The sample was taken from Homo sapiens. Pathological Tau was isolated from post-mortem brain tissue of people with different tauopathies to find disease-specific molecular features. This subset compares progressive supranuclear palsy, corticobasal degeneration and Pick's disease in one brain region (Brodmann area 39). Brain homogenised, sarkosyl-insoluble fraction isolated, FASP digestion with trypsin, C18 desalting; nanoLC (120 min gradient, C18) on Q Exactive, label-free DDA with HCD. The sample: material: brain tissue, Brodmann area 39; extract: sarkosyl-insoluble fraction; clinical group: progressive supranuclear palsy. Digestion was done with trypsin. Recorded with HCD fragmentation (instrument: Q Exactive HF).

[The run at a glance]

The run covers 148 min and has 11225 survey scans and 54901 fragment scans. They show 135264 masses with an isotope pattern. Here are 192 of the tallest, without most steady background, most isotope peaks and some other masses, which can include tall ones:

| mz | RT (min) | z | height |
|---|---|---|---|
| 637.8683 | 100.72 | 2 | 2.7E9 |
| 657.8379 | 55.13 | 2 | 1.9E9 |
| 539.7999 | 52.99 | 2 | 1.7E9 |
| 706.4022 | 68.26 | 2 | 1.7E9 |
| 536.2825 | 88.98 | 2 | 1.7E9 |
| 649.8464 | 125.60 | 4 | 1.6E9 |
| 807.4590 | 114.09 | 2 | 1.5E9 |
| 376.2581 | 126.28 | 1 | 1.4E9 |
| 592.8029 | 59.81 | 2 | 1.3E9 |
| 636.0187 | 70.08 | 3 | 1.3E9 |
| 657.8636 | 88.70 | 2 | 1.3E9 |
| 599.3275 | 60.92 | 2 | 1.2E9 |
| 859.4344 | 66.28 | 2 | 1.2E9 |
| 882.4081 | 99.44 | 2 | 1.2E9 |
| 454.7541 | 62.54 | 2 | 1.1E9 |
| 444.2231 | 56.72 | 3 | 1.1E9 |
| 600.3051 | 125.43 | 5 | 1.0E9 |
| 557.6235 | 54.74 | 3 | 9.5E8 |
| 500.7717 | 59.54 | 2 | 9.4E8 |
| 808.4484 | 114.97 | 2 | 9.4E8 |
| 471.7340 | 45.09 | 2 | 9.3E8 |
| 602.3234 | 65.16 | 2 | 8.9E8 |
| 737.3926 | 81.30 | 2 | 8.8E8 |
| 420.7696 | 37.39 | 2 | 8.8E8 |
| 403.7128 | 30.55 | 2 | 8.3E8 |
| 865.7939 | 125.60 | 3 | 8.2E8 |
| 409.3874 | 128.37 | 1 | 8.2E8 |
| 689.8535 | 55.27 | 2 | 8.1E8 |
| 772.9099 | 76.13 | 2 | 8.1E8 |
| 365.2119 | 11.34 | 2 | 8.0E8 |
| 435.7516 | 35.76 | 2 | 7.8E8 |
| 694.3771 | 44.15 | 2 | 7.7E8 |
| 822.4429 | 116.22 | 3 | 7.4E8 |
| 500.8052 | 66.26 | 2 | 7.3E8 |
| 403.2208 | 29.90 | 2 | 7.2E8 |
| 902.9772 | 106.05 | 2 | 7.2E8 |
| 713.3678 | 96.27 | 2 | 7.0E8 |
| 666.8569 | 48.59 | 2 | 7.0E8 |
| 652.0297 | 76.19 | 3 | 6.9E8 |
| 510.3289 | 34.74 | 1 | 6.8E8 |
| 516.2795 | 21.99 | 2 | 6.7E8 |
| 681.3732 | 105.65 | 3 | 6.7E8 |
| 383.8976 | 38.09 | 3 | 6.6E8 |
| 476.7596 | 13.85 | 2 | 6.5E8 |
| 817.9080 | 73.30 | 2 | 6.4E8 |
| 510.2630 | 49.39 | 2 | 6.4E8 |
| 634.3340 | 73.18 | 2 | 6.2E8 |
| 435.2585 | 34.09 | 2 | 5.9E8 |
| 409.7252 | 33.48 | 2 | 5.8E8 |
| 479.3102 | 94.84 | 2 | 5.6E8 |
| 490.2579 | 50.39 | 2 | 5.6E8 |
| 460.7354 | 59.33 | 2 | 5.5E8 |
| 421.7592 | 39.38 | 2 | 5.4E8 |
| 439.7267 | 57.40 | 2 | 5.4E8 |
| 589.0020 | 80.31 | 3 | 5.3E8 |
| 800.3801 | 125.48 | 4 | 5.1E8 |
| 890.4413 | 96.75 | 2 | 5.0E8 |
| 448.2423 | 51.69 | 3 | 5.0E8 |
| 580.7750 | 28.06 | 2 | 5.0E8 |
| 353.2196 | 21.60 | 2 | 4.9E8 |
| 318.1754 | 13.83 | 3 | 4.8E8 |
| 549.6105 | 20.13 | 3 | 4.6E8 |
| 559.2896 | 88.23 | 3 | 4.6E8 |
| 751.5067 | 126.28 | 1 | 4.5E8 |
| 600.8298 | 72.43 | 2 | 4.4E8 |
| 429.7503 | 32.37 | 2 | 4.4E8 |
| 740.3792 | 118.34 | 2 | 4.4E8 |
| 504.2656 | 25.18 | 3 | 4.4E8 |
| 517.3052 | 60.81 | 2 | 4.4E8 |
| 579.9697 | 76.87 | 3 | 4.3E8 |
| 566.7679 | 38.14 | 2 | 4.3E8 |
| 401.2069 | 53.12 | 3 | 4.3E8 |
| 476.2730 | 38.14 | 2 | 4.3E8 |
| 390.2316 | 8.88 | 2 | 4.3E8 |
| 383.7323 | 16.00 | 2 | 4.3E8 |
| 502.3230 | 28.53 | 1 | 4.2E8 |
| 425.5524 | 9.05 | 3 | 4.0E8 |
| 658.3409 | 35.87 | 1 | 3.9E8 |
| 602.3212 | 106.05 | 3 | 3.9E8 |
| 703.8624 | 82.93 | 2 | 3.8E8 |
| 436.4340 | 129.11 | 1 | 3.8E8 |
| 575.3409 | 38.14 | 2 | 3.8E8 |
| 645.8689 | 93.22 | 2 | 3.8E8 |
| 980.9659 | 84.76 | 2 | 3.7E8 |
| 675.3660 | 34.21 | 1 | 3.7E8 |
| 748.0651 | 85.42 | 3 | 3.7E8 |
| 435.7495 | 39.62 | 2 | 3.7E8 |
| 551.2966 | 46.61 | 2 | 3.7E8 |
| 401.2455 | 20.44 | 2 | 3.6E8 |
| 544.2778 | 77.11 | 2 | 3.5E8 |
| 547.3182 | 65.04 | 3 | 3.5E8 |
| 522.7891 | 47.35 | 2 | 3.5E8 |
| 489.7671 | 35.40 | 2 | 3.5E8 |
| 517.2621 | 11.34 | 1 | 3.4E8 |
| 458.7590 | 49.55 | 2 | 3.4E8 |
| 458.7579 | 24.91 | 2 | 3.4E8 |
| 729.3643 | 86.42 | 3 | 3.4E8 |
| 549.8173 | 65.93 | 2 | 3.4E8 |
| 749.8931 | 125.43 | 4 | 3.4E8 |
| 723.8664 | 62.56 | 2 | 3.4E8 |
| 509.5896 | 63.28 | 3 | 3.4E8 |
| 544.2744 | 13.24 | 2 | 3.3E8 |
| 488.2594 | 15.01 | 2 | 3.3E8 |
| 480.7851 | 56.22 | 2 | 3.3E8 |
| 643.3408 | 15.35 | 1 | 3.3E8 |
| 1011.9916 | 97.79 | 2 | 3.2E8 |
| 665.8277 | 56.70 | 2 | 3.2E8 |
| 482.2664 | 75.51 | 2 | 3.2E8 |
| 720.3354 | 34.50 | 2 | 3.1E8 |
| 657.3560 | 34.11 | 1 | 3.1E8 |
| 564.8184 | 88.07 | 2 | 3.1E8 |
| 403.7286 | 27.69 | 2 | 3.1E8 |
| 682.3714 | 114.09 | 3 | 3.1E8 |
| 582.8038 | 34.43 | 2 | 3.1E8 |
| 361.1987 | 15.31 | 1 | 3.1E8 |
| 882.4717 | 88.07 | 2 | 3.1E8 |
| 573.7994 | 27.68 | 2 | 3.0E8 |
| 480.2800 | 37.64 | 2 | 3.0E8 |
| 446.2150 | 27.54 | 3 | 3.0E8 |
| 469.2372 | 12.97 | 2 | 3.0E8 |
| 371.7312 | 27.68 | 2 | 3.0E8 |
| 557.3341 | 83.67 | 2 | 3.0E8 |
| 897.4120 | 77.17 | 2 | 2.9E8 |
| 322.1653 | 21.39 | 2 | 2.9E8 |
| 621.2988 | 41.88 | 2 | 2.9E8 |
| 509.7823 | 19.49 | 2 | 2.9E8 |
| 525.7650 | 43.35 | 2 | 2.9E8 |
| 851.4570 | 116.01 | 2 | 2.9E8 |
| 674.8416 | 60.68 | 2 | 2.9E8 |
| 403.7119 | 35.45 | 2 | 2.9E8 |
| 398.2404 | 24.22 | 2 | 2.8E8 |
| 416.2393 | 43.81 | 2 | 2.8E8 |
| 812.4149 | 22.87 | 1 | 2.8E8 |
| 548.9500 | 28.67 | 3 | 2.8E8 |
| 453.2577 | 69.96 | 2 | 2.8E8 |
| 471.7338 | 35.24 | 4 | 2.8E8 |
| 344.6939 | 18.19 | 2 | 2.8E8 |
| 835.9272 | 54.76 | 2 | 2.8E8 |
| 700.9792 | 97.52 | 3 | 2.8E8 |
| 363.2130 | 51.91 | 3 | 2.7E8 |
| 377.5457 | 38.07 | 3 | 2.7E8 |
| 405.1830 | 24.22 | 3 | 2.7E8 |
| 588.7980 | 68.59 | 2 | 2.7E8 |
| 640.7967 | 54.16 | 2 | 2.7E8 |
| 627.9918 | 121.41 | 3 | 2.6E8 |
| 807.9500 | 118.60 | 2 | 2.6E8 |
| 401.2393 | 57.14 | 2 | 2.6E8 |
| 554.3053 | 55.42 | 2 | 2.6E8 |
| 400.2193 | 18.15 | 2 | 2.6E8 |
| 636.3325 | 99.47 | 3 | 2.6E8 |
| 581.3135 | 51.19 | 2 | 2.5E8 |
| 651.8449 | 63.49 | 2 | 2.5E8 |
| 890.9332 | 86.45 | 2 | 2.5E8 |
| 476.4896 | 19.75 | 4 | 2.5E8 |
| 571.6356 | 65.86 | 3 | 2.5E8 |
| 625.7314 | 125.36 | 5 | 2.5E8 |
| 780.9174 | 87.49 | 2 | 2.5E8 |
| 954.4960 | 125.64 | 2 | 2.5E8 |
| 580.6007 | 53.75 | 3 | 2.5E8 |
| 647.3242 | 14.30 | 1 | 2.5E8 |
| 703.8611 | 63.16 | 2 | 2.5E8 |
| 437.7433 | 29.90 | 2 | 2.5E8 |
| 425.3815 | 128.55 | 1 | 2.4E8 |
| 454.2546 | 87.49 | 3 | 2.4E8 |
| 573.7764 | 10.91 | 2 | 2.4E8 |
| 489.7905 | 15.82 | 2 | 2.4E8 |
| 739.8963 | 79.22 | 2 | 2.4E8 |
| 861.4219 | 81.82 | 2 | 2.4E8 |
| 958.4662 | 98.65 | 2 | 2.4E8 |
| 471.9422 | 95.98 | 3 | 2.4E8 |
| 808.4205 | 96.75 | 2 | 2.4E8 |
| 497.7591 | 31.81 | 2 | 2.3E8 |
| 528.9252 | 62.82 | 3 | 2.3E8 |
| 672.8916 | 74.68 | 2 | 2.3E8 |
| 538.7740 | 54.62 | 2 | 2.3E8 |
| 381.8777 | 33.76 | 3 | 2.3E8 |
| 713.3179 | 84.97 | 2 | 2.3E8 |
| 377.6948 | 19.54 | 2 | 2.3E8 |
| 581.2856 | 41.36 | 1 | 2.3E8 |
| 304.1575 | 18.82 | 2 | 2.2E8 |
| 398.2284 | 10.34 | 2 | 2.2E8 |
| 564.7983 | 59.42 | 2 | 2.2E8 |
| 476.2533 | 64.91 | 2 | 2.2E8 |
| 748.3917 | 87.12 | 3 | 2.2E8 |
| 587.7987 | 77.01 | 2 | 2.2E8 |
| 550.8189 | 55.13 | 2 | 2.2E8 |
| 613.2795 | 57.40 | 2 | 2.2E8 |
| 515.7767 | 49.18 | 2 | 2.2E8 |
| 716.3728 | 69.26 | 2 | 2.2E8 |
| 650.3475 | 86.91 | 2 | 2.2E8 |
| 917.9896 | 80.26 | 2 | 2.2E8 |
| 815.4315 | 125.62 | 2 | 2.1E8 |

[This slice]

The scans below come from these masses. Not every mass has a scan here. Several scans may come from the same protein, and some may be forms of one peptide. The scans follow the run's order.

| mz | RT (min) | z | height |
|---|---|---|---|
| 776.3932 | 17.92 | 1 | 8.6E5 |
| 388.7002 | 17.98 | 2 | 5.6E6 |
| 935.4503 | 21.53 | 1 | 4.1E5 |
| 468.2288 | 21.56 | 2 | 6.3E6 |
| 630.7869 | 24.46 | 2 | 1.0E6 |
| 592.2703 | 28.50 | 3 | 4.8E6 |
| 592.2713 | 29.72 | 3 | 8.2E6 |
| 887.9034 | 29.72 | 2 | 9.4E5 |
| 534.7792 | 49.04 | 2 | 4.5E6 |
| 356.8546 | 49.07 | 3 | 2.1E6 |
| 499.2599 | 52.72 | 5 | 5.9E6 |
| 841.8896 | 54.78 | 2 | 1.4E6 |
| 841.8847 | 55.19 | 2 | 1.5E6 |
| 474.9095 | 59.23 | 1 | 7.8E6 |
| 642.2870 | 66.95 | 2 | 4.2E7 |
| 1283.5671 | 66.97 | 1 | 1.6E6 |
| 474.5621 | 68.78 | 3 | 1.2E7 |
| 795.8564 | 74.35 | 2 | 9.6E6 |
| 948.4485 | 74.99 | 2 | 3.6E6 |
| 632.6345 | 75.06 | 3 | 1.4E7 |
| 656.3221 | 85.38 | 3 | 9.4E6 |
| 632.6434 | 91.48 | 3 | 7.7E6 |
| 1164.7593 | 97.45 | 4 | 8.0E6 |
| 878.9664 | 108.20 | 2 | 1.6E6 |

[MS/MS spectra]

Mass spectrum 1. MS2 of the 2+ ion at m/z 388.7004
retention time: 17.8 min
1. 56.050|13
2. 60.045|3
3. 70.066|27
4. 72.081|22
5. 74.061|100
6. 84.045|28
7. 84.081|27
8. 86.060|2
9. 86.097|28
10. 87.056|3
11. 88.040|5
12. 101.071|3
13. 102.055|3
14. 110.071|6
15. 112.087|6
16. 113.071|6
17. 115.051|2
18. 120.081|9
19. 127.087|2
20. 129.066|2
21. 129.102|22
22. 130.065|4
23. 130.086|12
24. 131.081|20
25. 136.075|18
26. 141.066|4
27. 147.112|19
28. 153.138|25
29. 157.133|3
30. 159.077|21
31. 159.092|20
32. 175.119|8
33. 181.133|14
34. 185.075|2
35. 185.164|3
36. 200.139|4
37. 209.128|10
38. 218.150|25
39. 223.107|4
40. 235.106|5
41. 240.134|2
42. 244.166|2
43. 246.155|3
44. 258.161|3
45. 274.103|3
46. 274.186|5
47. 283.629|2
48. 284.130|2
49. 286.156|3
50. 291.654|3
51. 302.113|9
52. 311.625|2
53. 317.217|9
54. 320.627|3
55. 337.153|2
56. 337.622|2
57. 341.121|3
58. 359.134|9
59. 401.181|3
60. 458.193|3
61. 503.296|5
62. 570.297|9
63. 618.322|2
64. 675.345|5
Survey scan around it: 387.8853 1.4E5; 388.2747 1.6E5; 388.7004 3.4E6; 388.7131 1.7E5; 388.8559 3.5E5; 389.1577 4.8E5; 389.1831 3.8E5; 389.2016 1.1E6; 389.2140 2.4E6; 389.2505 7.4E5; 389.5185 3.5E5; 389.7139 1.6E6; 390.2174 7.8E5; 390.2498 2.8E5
First choice: TGDWVAK - 99%
Source protein: Isoaspartyl peptidase/L-asparaginase (ASRGL1, Q7L266)
Explained peaks: imm(V) = 72.081, a1 = 74.061, imm(K-NH3) = 84.081, imm(D) = 88.040, y1-H2O = 129.102, y1-NH3 = 130.086, a2 = 131.081, b2-H2O = 141.066, y1 = 147.112, b2 = 159.077, imm(W) = 159.092, y2-H2O = 200.139, y2 = 218.150, internal-WV-CO = 258.161, b3 = 274.103, internal-WV = 286.156, internal-DW = 302.113, y3 = 317.217, internal-GDW = 359.134, internal-DWV = 401.181, y4 = 503.296, y5 = 618.322, y6 = 675.345

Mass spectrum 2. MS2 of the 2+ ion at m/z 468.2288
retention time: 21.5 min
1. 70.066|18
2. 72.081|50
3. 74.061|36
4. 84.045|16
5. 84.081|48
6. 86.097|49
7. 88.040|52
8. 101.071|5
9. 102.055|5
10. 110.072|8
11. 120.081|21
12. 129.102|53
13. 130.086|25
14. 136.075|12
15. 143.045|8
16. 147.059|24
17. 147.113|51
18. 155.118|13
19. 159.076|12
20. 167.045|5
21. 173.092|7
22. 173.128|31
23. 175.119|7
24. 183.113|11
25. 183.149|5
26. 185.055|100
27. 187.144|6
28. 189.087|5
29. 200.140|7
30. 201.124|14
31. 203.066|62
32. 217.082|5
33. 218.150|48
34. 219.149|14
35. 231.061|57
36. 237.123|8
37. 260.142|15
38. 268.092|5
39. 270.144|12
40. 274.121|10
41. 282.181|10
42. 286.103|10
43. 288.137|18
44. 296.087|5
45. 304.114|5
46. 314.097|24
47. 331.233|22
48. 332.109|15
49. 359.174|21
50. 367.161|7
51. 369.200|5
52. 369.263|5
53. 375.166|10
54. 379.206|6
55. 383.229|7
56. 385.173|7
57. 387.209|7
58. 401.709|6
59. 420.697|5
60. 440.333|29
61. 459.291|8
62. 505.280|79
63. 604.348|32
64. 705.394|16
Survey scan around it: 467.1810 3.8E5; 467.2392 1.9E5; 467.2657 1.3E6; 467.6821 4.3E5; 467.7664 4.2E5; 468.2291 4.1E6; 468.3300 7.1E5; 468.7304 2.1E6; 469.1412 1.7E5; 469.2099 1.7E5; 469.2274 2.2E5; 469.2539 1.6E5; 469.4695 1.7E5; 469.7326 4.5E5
First choice: DDTVC[+71.0371]LAK - 90%
Source protein: Serotransferrin (TF, P02787)
Explained peaks: imm(V) = 72.081, imm(T) = 74.061, imm(K-NH3) = 84.081, imm(L/I) = 86.097, a1 = 88.040, y1-H2O = 129.102, y1-NH3 = 130.086, y1 = 147.113, internal-DT-CO = 189.087, y2-H2O = 200.140, y2-NH3 = 201.124, a2 = 203.066, internal-DT = 217.082, y2 = 218.150, b2 = 231.061, internal-C[+71.0371]L-CO = 260.142, internal-VC[+71.0371] = 274.121, internal-C[+71.0371]L = 288.137, a3 = 304.114, b3-H2O = 314.097, y3 = 331.233, b3 = 332.109, internal-C[+71.0371]LA = 359.174, internal-TVC[+71.0371] = 375.166, y7-H2O(2+) = 401.709, y4 = 505.280, y5 = 604.348, y6 = 705.394

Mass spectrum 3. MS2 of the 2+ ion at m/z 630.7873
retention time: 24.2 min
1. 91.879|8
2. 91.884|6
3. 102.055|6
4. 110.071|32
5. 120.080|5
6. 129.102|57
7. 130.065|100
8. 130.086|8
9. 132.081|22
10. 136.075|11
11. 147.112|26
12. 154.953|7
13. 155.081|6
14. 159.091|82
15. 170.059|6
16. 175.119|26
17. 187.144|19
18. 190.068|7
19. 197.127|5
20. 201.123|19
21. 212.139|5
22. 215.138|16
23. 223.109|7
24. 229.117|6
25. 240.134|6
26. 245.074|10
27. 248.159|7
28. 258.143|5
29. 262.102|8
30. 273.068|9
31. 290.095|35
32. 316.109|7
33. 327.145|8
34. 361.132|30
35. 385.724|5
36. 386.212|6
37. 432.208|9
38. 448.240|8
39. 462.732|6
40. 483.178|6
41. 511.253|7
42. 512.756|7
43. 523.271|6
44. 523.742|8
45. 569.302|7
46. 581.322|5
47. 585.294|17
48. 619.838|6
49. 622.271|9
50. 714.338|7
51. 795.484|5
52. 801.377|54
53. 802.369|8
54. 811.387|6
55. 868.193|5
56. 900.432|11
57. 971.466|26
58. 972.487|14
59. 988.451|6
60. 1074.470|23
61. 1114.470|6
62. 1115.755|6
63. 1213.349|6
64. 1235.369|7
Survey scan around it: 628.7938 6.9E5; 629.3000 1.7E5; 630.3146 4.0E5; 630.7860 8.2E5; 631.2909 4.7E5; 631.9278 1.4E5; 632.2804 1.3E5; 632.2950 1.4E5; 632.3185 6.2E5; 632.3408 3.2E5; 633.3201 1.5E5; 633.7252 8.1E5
First choice: WCAVSEHEATK - 99%
Source protein: Serotransferrin (TF, P02787)
Explained peaks: imm(E) = 102.055, imm(H) = 110.071, y1-H2O = 129.102, y1-NH3 = 130.086, y1 = 147.112, imm(W) = 159.091, internal-AVS-H2O = 240.134, y2 = 248.159, internal-AVS = 258.143, a2 = 262.102, b2 = 290.095, b3 = 361.132, y4 = 448.240, internal-SEHE = 483.178, y5 = 585.294, precursor-NH3(2+) = 622.271, y6 = 714.338, y7 = 801.377, y8 = 900.432, y9 = 971.466, y10 = 1074.470, b10 = 1114.470

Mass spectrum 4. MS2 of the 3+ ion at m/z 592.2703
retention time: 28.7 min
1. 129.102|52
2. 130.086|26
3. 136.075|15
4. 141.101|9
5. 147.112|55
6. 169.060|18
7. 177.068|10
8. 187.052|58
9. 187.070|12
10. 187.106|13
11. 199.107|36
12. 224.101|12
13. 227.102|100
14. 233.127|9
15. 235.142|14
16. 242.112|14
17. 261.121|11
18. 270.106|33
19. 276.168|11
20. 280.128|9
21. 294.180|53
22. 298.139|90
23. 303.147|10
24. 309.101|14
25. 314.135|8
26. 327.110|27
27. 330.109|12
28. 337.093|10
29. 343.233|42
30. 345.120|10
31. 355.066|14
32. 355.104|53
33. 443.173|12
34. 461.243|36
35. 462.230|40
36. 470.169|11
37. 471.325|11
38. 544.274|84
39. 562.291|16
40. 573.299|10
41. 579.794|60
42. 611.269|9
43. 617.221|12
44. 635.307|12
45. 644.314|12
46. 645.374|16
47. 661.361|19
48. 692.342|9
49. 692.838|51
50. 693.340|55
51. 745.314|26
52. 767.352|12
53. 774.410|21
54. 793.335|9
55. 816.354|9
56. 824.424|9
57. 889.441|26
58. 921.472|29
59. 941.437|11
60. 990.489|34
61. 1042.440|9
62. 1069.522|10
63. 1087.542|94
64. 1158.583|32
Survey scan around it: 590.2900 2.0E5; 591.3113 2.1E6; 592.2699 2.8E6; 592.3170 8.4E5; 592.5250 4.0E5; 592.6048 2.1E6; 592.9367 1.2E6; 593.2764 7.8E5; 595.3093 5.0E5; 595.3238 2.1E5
First choice: EGTCPEAPTDEC[+71.0371]KPVK - 90%
Source protein: Serotransferrin (TF, P02787)
Explained peaks: y1-H2O = 129.102, y1-NH3 = 130.086, y1 = 147.112, b2-H2O = 169.060, b2 = 187.070, internal-PT = 199.107, internal-PE = 227.102, b3-H2O = 270.106, internal-PEA-H2O = 280.128, internal-PEA = 298.139, internal-C[+71.0371]K = 303.147, internal-PTD = 314.135, internal-CPE = 330.109, y3 = 343.233, internal-PTDE = 443.173, b5-H2O = 470.169, y4 = 471.325, y9(2+) = 544.274, y10(2+) = 579.794, internal-PEAPTD = 611.269, b6 = 617.221, y11-H2O(2+) = 635.307, y11(2+) = 644.314, y5 = 645.374, y12(2+) = 692.838, y12(2+) iso1 = 693.340, internal-PTDEC[+71.0371]K = 745.314, y6 = 774.410, y7 = 889.441, y8 = 990.489, y9-H2O = 1069.522, y9 = 1087.542, y10 = 1158.583

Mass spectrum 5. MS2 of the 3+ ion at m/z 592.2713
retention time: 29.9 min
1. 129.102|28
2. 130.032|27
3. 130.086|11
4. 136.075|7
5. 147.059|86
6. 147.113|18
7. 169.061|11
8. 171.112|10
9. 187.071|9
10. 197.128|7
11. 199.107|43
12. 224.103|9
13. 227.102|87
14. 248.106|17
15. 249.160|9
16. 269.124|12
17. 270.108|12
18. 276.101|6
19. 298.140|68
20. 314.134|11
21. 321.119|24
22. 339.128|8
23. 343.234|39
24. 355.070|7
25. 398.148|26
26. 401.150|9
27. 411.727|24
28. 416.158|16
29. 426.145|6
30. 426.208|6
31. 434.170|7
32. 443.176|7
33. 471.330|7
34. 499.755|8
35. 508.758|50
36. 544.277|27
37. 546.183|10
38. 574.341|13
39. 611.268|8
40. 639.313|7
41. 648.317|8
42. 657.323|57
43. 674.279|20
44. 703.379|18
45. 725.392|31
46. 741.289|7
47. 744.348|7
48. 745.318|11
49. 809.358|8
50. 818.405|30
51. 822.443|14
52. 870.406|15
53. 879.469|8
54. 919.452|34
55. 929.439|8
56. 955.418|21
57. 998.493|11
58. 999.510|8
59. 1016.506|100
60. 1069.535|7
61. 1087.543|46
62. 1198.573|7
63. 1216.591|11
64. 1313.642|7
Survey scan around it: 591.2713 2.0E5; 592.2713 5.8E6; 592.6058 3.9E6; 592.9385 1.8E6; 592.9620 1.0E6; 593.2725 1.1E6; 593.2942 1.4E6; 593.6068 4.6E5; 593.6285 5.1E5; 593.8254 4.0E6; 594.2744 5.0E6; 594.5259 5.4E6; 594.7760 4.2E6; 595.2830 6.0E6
The same precursor as scan 4. A modification may sit on another residue here, which would move the fragments between the two sites. Shared peaks include scan 4's b2, y1, y3 and y4.
First choice: EGTC[+71.0371]PEAPTDECKPVK - 90%
Source protein: Serotransferrin (TF, P02787)
Explained peaks: y1-H2O = 129.102, y1-NH3 = 130.086, y1 = 147.113, b2-H2O = 169.061, internal-PT-CO = 171.112, b2 = 187.071, internal-PV = 197.128, internal-PT = 199.107, internal-PE = 227.102, internal-TC[+71.0371]-CO = 248.106, b3-H2O = 270.108, internal-TC[+71.0371] = 276.101, internal-PEA = 298.140, internal-PTD = 314.134, y3 = 343.234, internal-C[+71.0371]PE = 401.150, internal-PTDE = 443.176, y4 = 471.330, y9-H2O(2+) = 499.755, y9(2+) = 508.758, y10(2+) = 544.277, internal-PTDEC = 546.183, y5 = 574.341, internal-PEAPTD = 611.268, y12-H2O(2+) = 648.317, y12(2+) = 657.323, internal-PTDECK = 674.279, y6 = 703.379, b7-H2O = 741.289, y13(2+) = 744.348, y7 = 818.405, y8 = 919.452, y9-H2O = 998.493, y9 = 1016.506, y10-H2O = 1069.535, y10 = 1087.543, y11-H2O = 1198.573, y11 = 1216.591, y12 = 1313.642

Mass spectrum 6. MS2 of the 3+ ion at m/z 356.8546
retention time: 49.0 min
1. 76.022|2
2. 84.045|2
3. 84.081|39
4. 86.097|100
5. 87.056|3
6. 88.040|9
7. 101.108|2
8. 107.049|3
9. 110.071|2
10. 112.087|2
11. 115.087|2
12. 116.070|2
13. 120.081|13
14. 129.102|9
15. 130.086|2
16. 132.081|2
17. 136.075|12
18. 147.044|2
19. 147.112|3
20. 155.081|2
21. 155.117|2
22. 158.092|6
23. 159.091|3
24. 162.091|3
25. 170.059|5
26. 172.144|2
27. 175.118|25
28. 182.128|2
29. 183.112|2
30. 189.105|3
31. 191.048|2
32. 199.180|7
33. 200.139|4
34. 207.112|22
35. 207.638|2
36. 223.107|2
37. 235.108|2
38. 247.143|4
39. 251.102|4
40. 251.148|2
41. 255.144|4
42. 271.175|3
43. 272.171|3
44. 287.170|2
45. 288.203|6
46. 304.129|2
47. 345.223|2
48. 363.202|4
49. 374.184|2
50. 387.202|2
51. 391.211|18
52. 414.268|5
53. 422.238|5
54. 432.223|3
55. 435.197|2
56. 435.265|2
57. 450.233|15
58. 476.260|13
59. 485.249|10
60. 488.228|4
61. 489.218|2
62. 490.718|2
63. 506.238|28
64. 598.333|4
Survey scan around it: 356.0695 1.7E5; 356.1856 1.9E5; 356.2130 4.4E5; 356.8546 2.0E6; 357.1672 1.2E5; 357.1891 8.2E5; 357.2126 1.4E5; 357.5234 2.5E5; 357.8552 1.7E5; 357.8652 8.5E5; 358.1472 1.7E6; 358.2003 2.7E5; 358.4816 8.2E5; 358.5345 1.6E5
First choice: KASYLDCIR - 99%
Source protein: Serotransferrin (TF, P02787)
Explained peaks: imm(K-NH3) = 84.081, imm(L/I) = 86.097, imm(D) = 88.040, a1 = 101.108, imm(R-NH3) = 112.087, imm(Y) = 136.075, y1-NH3 = 158.092, a2 = 172.144, y1 = 175.118, b2-H2O = 182.128, b2-NH3 = 183.112, b2 = 200.139, internal-SY-CO = 223.107, internal-SY = 251.102, y2-NH3 = 271.175, b3 = 287.170, y2 = 288.203, y3-NH3 = 374.184, y3 = 391.211, a4 = 422.238, b4-H2O = 432.223, b4 = 450.233, y4-H2O = 488.228, y4 = 506.238

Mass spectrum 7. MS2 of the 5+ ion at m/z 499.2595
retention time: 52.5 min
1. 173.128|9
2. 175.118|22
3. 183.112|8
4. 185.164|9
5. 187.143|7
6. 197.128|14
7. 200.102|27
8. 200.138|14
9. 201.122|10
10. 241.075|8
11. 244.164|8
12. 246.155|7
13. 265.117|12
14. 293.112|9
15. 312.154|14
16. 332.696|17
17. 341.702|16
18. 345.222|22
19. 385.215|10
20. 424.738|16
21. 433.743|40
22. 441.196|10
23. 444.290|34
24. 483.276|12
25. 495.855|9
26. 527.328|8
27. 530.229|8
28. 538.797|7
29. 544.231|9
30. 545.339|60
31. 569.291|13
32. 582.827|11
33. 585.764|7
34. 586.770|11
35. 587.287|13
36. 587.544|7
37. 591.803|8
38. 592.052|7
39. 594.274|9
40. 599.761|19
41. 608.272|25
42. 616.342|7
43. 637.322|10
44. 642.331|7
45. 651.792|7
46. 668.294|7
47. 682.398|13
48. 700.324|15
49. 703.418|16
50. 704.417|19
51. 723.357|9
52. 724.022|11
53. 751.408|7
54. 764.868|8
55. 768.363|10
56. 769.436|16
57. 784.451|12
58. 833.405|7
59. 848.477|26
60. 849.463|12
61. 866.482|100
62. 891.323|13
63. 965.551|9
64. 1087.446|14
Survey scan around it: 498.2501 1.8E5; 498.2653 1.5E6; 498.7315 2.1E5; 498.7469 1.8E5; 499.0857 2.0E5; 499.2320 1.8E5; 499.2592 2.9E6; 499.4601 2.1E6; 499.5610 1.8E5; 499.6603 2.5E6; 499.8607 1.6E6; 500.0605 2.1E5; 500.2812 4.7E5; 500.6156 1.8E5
First choice: KPVDEYKDCHLAQVPSHTVVAR - 99%
Source protein: Serotransferrin (TF, P02787)
Explained peaks: internal-TV-CO = 173.128, y1 = 175.118, internal-TV-H2O = 183.112, internal-PV = 197.128, internal-AQ = 200.102, internal-TV = 201.122, internal-CH = 241.075, y2 = 246.155, internal-EY-CO = 265.117, internal-EY = 293.112, internal-PVD = 312.154, y6-H2O(2+) = 332.696, y6(2+) = 341.702, y3 = 345.222, y7(2+) = 385.215, y8-H2O(2+) = 424.738, y8(2+) = 433.743, internal-PVDE = 441.196, y4 = 444.290, y9(2+) = 483.276, precursor-NH3(5+) = 495.855, y5-H2O = 527.328, y10-NH3(2+) = 538.797, y5 = 545.339, b5 = 569.291, y11(2+) = 582.827, b10-NH3(2+) = 599.761, b10(2+) = 608.272, y6 = 682.398, y19(3+) = 723.357, y7-H2O = 751.408, y7 = 769.436, y8-H2O = 848.477, y8-NH3 = 849.463, y8 = 866.482, y9 = 965.551

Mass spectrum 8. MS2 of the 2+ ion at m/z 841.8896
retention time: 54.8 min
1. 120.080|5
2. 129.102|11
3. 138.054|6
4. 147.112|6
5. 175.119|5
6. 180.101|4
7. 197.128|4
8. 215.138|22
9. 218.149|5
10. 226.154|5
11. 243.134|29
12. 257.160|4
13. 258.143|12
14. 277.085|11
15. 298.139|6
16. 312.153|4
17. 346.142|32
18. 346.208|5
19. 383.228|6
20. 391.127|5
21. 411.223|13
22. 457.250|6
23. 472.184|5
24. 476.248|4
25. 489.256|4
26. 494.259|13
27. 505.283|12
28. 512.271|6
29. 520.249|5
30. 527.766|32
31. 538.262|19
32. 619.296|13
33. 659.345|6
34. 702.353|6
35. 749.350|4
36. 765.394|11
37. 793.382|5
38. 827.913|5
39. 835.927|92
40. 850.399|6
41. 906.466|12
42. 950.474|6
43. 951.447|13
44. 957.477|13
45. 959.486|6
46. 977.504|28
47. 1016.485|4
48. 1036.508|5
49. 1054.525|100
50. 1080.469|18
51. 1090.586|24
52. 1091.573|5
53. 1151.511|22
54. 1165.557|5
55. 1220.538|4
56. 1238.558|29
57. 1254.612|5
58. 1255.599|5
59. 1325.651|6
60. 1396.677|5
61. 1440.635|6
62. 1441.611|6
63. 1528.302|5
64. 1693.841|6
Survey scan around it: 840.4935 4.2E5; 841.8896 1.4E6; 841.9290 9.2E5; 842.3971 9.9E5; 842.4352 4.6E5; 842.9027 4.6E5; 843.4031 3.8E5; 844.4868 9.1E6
First choice: IECVSAETTEDC[+71.0371]IAK - 75%
Source protein: Serotransferrin (TF, P02787), if the peptide is right
Explained peaks: y1-H2O = 129.102, y1 = 147.112, a2 = 215.138, y2 = 218.149, b2 = 243.134, internal-VSA = 258.143, b3 = 346.142, y4 = 505.283, y6 = 749.350, y7 = 850.399, y8 = 951.447, y9 = 1080.469, y10 = 1151.511, y11-H2O = 1220.538, y11 = 1238.558, y13 = 1440.635

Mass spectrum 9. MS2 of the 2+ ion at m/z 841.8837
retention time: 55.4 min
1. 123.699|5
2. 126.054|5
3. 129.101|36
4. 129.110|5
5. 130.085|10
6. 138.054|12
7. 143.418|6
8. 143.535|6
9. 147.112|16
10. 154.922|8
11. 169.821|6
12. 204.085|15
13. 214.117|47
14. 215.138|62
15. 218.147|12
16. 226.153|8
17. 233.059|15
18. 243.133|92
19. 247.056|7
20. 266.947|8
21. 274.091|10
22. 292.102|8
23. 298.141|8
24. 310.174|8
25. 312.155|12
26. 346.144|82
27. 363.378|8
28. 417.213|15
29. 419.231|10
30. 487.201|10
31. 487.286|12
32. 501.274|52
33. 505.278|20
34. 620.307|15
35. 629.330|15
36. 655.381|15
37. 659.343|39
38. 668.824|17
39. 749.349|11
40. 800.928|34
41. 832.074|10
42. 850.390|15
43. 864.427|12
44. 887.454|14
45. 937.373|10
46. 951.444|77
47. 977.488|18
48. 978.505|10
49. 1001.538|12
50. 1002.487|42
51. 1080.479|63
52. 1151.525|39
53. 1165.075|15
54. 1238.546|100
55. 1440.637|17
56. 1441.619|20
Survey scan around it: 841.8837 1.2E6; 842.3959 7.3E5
First choice: IECVSAETTEDC[+71.0371]IAK - 75%
Source protein: Serotransferrin (TF, P02787), if the peptide is right
Explained peaks: y1-H2O = 129.101, y1-NH3 = 130.085, y1 = 147.112, a2 = 215.138, y2 = 218.147, internal-EC = 233.059, b2 = 243.133, b3 = 346.144, y4 = 505.278, y5 = 620.307, y6 = 749.349, y7 = 850.390, y8 = 951.444, y9 = 1080.479, y10 = 1151.525, y11 = 1238.546, y13 = 1440.637

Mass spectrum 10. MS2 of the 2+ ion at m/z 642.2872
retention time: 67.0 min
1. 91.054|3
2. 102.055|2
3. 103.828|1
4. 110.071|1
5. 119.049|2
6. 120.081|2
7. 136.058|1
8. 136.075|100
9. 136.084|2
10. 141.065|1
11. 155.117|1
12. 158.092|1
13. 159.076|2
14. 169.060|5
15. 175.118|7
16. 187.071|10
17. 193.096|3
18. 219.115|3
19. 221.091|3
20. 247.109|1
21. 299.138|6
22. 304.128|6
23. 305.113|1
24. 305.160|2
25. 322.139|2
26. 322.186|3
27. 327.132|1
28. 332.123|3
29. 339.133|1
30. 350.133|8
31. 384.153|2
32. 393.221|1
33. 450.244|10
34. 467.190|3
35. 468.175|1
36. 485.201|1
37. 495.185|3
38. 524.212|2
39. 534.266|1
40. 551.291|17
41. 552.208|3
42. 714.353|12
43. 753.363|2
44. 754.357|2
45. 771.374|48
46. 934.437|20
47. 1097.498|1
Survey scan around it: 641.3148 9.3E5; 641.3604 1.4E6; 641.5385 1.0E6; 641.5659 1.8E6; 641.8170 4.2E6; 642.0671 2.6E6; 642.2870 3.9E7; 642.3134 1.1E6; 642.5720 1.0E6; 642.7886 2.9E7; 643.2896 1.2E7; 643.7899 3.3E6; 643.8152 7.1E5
First choice: EGYYGYTGAFR - 99%
Source protein: Serotransferrin (TF, P02787)
Explained peaks: a1 = 102.055, imm(F) = 120.081, imm(Y) = 136.075, y1-NH3 = 158.092, a2 = 159.076, b2-H2O = 169.060, y1 = 175.118, b2 = 187.071, internal-GY-CO = 193.096, internal-GY = 221.091, internal-YY-CO = 299.138, y2-NH3 = 305.160, a3 = 322.139, y2 = 322.186, internal-YY = 327.132, b3-H2O = 332.123, b3 = 350.133, internal-GYY = 384.153, y3 = 393.221, y4 = 450.244, internal-YGYT = 485.201, b4-H2O = 495.185, y5-NH3 = 534.266, y5 = 551.291, b5-H2O = 552.208, y6 = 714.353, y7-H2O = 753.363, y7 = 771.374, y8 = 934.437, y9 = 1097.498

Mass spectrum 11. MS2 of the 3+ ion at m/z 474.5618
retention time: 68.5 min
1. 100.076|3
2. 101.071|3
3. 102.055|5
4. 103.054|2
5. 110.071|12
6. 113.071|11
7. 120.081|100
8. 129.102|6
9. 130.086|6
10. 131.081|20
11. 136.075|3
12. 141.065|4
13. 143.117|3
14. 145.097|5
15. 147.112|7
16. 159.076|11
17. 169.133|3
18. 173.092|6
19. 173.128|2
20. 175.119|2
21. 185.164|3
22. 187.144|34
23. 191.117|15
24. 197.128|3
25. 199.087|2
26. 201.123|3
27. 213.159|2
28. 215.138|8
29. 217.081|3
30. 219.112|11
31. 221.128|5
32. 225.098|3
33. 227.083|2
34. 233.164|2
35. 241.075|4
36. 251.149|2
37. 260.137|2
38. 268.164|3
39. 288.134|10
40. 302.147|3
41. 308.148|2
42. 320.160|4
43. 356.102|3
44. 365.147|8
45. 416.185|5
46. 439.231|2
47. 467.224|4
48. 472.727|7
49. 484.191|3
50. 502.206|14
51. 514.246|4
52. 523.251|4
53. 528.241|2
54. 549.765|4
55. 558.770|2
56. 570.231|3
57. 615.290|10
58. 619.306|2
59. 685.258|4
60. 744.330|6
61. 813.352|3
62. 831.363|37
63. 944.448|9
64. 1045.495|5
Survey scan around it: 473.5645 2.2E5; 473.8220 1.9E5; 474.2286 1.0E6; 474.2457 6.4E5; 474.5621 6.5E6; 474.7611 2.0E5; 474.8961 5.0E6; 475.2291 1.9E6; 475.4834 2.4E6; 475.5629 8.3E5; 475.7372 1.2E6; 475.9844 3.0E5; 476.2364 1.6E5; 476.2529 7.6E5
First choice: GTFATLSELHCDK - 99%
Source protein: Hemoglobin subunit beta (HBB, P68871) (or a close relative)
Explained peaks: imm(E) = 102.055, imm(H) = 110.071, imm(F) = 120.081, y1-H2O = 129.102, y1-NH3 = 130.086, a2 = 131.081, b2-H2O = 141.065, internal-AT-CO = 145.097, y1 = 147.112, b2 = 159.076, internal-AT = 173.092, internal-LS-CO = 173.128, internal-TL-CO = 187.144, internal-FA-CO = 191.117, internal-TL-H2O = 197.128, internal-LS = 201.123, internal-TL = 215.138, internal-SE = 217.081, internal-FA = 219.112, internal-HC = 241.075, internal-LH = 251.149, b3-H2O = 288.134, internal-TFA-H2O = 302.147, y5(2+) = 308.148, internal-TFA = 320.160, internal-HCD = 356.102, y3 = 365.147, y7(2+) = 416.185, internal-SELH = 467.224, y8(2+) = 472.727, y4-H2O = 484.191, y4 = 502.206, y9-H2O(2+) = 514.246, y9(2+) = 523.251, y10-H2O(2+) = 549.765, y10(2+) = 558.770, y5 = 615.290, y6 = 744.330, y7-H2O = 813.352, y7 = 831.363, y8 = 944.448, y9 = 1045.495

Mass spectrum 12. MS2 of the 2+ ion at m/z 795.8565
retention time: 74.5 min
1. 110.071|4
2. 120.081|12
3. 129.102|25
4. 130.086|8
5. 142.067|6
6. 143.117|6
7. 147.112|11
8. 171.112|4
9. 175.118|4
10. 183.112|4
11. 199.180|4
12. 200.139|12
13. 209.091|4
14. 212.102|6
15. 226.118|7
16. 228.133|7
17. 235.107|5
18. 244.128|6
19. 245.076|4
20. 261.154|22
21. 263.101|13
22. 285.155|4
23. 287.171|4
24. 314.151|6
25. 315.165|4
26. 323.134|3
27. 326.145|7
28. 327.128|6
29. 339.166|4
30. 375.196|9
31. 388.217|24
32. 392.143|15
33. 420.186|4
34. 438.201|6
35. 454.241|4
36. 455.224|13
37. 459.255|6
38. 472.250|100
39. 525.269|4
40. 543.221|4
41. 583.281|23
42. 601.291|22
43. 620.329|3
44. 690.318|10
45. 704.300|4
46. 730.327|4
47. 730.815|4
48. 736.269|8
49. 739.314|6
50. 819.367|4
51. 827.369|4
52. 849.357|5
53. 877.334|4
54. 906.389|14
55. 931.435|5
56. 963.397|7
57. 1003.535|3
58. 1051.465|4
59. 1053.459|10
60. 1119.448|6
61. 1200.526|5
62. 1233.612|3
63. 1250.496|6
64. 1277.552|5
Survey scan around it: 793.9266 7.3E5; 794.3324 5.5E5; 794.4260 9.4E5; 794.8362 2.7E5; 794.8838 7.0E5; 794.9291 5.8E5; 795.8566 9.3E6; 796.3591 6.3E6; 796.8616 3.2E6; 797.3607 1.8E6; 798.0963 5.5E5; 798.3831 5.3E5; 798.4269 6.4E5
First choice: LCM[+15.9949]GS[-18.0106]GLNLCEPNNK - 80%
Source protein: Serotransferrin (TF, P02787), if the peptide is right
Explained peaks: y1-H2O = 129.102, y1-NH3 = 130.086, internal-GL-CO = 143.117, y1 = 147.112, internal-GL = 171.112, internal-LN-CO = 200.139, internal-PN = 212.102, internal-LN = 228.133, y2-NH3 = 244.128, y2 = 261.154, internal-GLN = 285.155, internal-PNN = 326.145, y3 = 375.196, y4-H2O = 454.241, y4-NH3 = 455.224, y4 = 472.250, y5-H2O = 583.281, y5 = 601.291, y6 = 704.300, y14(2+) = 739.314, y8 = 931.435, b11 = 1119.448

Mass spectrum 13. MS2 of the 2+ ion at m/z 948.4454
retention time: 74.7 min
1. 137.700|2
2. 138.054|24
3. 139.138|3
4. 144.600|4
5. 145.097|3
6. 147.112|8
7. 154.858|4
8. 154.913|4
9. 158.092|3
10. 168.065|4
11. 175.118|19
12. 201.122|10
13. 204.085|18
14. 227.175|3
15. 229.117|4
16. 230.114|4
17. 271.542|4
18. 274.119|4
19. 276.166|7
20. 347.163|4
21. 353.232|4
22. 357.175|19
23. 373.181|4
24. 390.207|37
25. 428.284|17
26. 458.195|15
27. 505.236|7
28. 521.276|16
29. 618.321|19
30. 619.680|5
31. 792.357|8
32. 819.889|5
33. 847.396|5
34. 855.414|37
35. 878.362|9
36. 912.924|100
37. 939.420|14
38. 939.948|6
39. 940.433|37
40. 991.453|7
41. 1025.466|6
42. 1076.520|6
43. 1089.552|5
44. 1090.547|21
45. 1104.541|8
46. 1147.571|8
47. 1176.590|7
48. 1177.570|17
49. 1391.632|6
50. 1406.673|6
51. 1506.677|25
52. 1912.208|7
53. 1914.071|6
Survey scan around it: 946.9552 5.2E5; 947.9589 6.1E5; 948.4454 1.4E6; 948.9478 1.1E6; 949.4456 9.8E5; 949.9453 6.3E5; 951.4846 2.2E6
First choice: ADRDQYELLC[+71.0371]LDNTR - 90%
Source protein: Serotransferrin (TF, P02787)
Explained peaks: y1-NH3 = 158.092, y1 = 175.118, internal-LD-CO = 201.122, internal-LL = 227.175, internal-LD = 229.117, y2 = 276.166, y3-NH3 = 373.181, y3 = 390.207, b4 = 458.195, y4 = 505.236, y5 = 618.321, y6 = 792.357, y13(2+) = 855.414, b7 = 878.362, y14(2+) = 912.924, precursor-NH3(2+) = 939.948, b8 = 991.453, b9 = 1104.541, y9 = 1147.571, b12 = 1506.677

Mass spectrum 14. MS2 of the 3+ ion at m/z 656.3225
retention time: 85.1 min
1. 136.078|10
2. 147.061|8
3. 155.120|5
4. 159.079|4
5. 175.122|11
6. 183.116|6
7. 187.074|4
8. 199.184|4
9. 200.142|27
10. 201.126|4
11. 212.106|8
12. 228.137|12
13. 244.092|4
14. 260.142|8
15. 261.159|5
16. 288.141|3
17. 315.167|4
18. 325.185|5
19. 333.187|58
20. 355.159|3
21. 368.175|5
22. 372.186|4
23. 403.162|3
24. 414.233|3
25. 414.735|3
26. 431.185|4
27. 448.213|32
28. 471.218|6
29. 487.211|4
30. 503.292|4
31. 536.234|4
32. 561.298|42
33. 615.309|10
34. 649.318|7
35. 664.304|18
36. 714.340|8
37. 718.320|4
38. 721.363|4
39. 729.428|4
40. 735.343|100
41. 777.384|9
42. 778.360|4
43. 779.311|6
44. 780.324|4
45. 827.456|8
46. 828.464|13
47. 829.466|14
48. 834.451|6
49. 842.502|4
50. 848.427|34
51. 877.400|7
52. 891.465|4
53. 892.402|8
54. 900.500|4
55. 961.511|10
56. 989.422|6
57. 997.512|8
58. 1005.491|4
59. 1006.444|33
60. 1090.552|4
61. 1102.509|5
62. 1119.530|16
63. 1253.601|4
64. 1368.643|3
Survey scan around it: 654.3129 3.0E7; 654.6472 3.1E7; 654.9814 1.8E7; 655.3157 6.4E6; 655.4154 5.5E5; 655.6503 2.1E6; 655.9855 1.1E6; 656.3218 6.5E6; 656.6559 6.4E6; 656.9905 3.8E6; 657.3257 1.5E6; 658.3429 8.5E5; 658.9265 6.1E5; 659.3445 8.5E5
First choice: NLNEKDYELLC[+71.0371]LDGTR - 90%
Source protein: Serotransferrin (TF, P02787)
Explained peaks: internal-NE = 244.092, y3 = 333.187, y6(2+) = 368.175, internal-NEK = 372.186, internal-C[+71.0371]LD = 403.162, y4-NH3 = 431.185, y4 = 448.213, b4 = 471.218, internal-NEKD = 487.211, internal-EKDY = 536.234, y5 = 561.298, b6 = 714.340, y6-NH3 = 718.320, y6 = 735.343, y7 = 848.427, b7 = 877.400, y8 = 961.511, b8-NH3 = 989.422, b8 = 1006.444, y9 = 1090.552, b9-NH3 = 1102.509, b9 = 1119.530, y11 = 1368.643

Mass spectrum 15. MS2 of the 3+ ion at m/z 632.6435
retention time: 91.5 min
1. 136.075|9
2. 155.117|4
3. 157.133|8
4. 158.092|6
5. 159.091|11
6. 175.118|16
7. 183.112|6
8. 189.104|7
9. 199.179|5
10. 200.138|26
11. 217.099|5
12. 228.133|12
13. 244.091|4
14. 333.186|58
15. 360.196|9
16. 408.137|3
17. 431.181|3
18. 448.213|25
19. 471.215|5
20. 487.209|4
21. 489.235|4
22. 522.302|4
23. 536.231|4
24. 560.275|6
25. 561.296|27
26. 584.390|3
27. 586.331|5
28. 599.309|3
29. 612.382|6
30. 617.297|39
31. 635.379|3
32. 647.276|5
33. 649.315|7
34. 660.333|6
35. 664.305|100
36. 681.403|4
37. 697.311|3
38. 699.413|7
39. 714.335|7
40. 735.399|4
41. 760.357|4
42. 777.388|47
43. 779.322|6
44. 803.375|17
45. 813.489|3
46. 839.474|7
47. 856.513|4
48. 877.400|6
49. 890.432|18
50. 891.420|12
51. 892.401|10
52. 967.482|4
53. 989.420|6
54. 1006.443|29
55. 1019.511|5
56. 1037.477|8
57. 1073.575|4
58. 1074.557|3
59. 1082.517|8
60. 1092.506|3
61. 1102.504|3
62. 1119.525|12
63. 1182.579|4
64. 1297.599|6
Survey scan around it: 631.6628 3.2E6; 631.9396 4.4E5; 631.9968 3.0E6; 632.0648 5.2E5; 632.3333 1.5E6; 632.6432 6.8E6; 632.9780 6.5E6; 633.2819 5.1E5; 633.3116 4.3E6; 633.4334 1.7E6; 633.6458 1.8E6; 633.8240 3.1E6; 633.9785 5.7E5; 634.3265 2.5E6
Relative to scan 14, this peptide measures about 71.04 Da lighter. Shared peaks include scan 14's b4, b6, b7, b8, b9, y3, y4 and y5. Moved by the same mass: that scan's y6 to 664.305, y7 to 777.388, y9 to 1019.511, y11 to 1297.599.
First choice: NLNEKDYELLCLDGTR - 99%
Source protein: Serotransferrin (TF, P02787)
Explained peaks: imm(Y) = 136.075, y1-NH3 = 158.092, y1 = 175.118, internal-LC-CO = 189.104, a2 = 200.138, internal-LC = 217.099, b2 = 228.133, internal-NE = 244.091, y3 = 333.186, internal-DYE = 408.137, y4-NH3 = 431.181, y4 = 448.213, b4 = 471.215, internal-NEKD = 487.209, internal-EKDY = 536.231, y5 = 561.296, b5 = 599.309, y6-NH3 = 647.276, y6 = 664.305, b6-NH3 = 697.311, b6 = 714.335, y7-NH3 = 760.357, y7 = 777.388, b7 = 877.400, b8-NH3 = 989.420, b8 = 1006.443, y9 = 1019.511, b9-NH3 = 1102.504, b9 = 1119.525, y10 = 1182.579, y11 = 1297.599

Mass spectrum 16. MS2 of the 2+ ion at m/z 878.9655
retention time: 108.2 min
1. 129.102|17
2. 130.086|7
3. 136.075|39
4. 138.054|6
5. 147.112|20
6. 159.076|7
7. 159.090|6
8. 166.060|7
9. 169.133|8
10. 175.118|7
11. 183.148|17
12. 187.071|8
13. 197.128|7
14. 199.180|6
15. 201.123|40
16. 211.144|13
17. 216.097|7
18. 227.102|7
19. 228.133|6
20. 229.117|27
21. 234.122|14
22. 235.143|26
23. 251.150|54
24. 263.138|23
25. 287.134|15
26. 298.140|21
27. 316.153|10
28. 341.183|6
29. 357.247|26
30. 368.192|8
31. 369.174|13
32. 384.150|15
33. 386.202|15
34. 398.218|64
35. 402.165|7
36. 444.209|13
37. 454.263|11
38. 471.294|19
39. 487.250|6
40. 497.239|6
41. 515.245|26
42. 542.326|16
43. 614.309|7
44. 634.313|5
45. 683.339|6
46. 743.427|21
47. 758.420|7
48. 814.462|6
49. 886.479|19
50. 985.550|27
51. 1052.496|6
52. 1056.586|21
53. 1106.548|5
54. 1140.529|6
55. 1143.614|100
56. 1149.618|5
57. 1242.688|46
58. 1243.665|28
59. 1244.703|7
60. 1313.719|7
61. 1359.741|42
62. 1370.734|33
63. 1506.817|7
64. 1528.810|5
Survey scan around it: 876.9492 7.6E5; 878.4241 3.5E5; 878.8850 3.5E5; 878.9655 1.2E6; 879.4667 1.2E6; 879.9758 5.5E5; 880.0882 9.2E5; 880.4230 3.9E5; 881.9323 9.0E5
First choice: DLSAGAVSAVQCIANPIK - 99%
Source protein: Isoaspartyl peptidase/L-asparaginase (ASRGL1, Q7L266)
Explained peaks: y1-H2O = 129.102, y1-NH3 = 130.086, y1 = 147.112, internal-SA = 159.076, internal-PI-CO = 183.148, a2 = 201.123, internal-PI = 211.144, internal-SAG = 216.097, internal-VQ = 228.133, b2 = 229.117, internal-SAGA = 287.134, b3-H2O = 298.140, b3 = 316.153, y3 = 357.247, b4-H2O = 369.174, internal-SAVQ = 386.202, b5 = 444.209, y4-NH3 = 454.263, y4 = 471.294, a6 = 487.250, b6-H2O = 497.239, b6 = 515.245, y5 = 542.326, b7 = 614.309, b8-H2O = 683.339, y7 = 758.420, y8 = 886.479, y9 = 985.550, y10 = 1056.586, y11 = 1143.614, y12 = 1242.688, y13 = 1313.719, y14 = 1370.734, y16 = 1528.810

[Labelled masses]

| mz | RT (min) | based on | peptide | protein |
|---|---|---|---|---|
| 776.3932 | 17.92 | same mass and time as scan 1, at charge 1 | TGDWVAK | ASRGL1 |
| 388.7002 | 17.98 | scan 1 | TGDWVAK | ASRGL1 |
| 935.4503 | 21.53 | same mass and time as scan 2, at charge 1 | DDTVC[+71.0371]LAK | TF |
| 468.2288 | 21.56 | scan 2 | DDTVC[+71.0371]LAK | TF |
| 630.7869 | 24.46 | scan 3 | WCAVSEHEATK | TF |
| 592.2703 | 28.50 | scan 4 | EGTCPEAPTDEC[+71.0371]KPVK | TF |
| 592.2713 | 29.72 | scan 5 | EGTC[+71.0371]PEAPTDECKPVK | TF |
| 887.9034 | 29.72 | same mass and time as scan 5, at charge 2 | EGTC[+71.0371]PEAPTDECKPVK | TF |
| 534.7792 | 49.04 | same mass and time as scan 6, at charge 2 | KASYLDCIR | TF |
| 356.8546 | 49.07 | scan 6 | KASYLDCIR | TF |
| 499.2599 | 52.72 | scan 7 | KPVDEYKDCHLAQVPSHTVVAR | TF |
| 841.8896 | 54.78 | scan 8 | IECVSAETTEDC[+71.0371]IAK (uncertain) | TF, if the peptide is right |
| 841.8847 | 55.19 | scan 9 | IECVSAETTEDC[+71.0371]IAK (uncertain) | TF, if the peptide is right |
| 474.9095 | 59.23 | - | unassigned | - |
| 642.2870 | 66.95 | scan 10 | EGYYGYTGAFR | TF |
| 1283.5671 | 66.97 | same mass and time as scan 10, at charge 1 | EGYYGYTGAFR | TF |
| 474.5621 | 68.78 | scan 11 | GTFATLSELHCDK | HBB (or a close relative) |
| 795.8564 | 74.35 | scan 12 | LCM[+15.9949]GS[-18.0106]GLNLCEPNNK (uncertain) | TF, if the peptide is right |
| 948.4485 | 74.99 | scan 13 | ADRDQYELLC[+71.0371]LDNTR | TF |
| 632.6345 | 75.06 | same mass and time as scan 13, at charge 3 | ADRDQYELLC[+71.0371]LDNTR | TF |
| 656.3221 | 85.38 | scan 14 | NLNEKDYELLC[+71.0371]LDGTR | TF |
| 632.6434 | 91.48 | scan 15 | NLNEKDYELLCLDGTR | TF |
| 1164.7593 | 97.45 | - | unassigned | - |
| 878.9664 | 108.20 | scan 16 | DLSAGAVSAVQCIANPIK | ASRGL1 |

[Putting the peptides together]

- Scans 1 and 16: 2 peptides of Isoaspartyl peptidase/L-asparaginase (ASRGL1, Q7L266). These scans cover residues 86-103 and 271-277 of its 308 residues.
- Scans 2, 3, 4, 5, 6, 7, 10, 13, 14 and 15: 8 peptides of Serotransferrin (TF, P02787). These scans cover residues 27-37, 61-69, 237-273, 347-362, 531-541, 572-587 and 652-659 of its 698 residues. Scans 8, 9 and 12 may belong here too.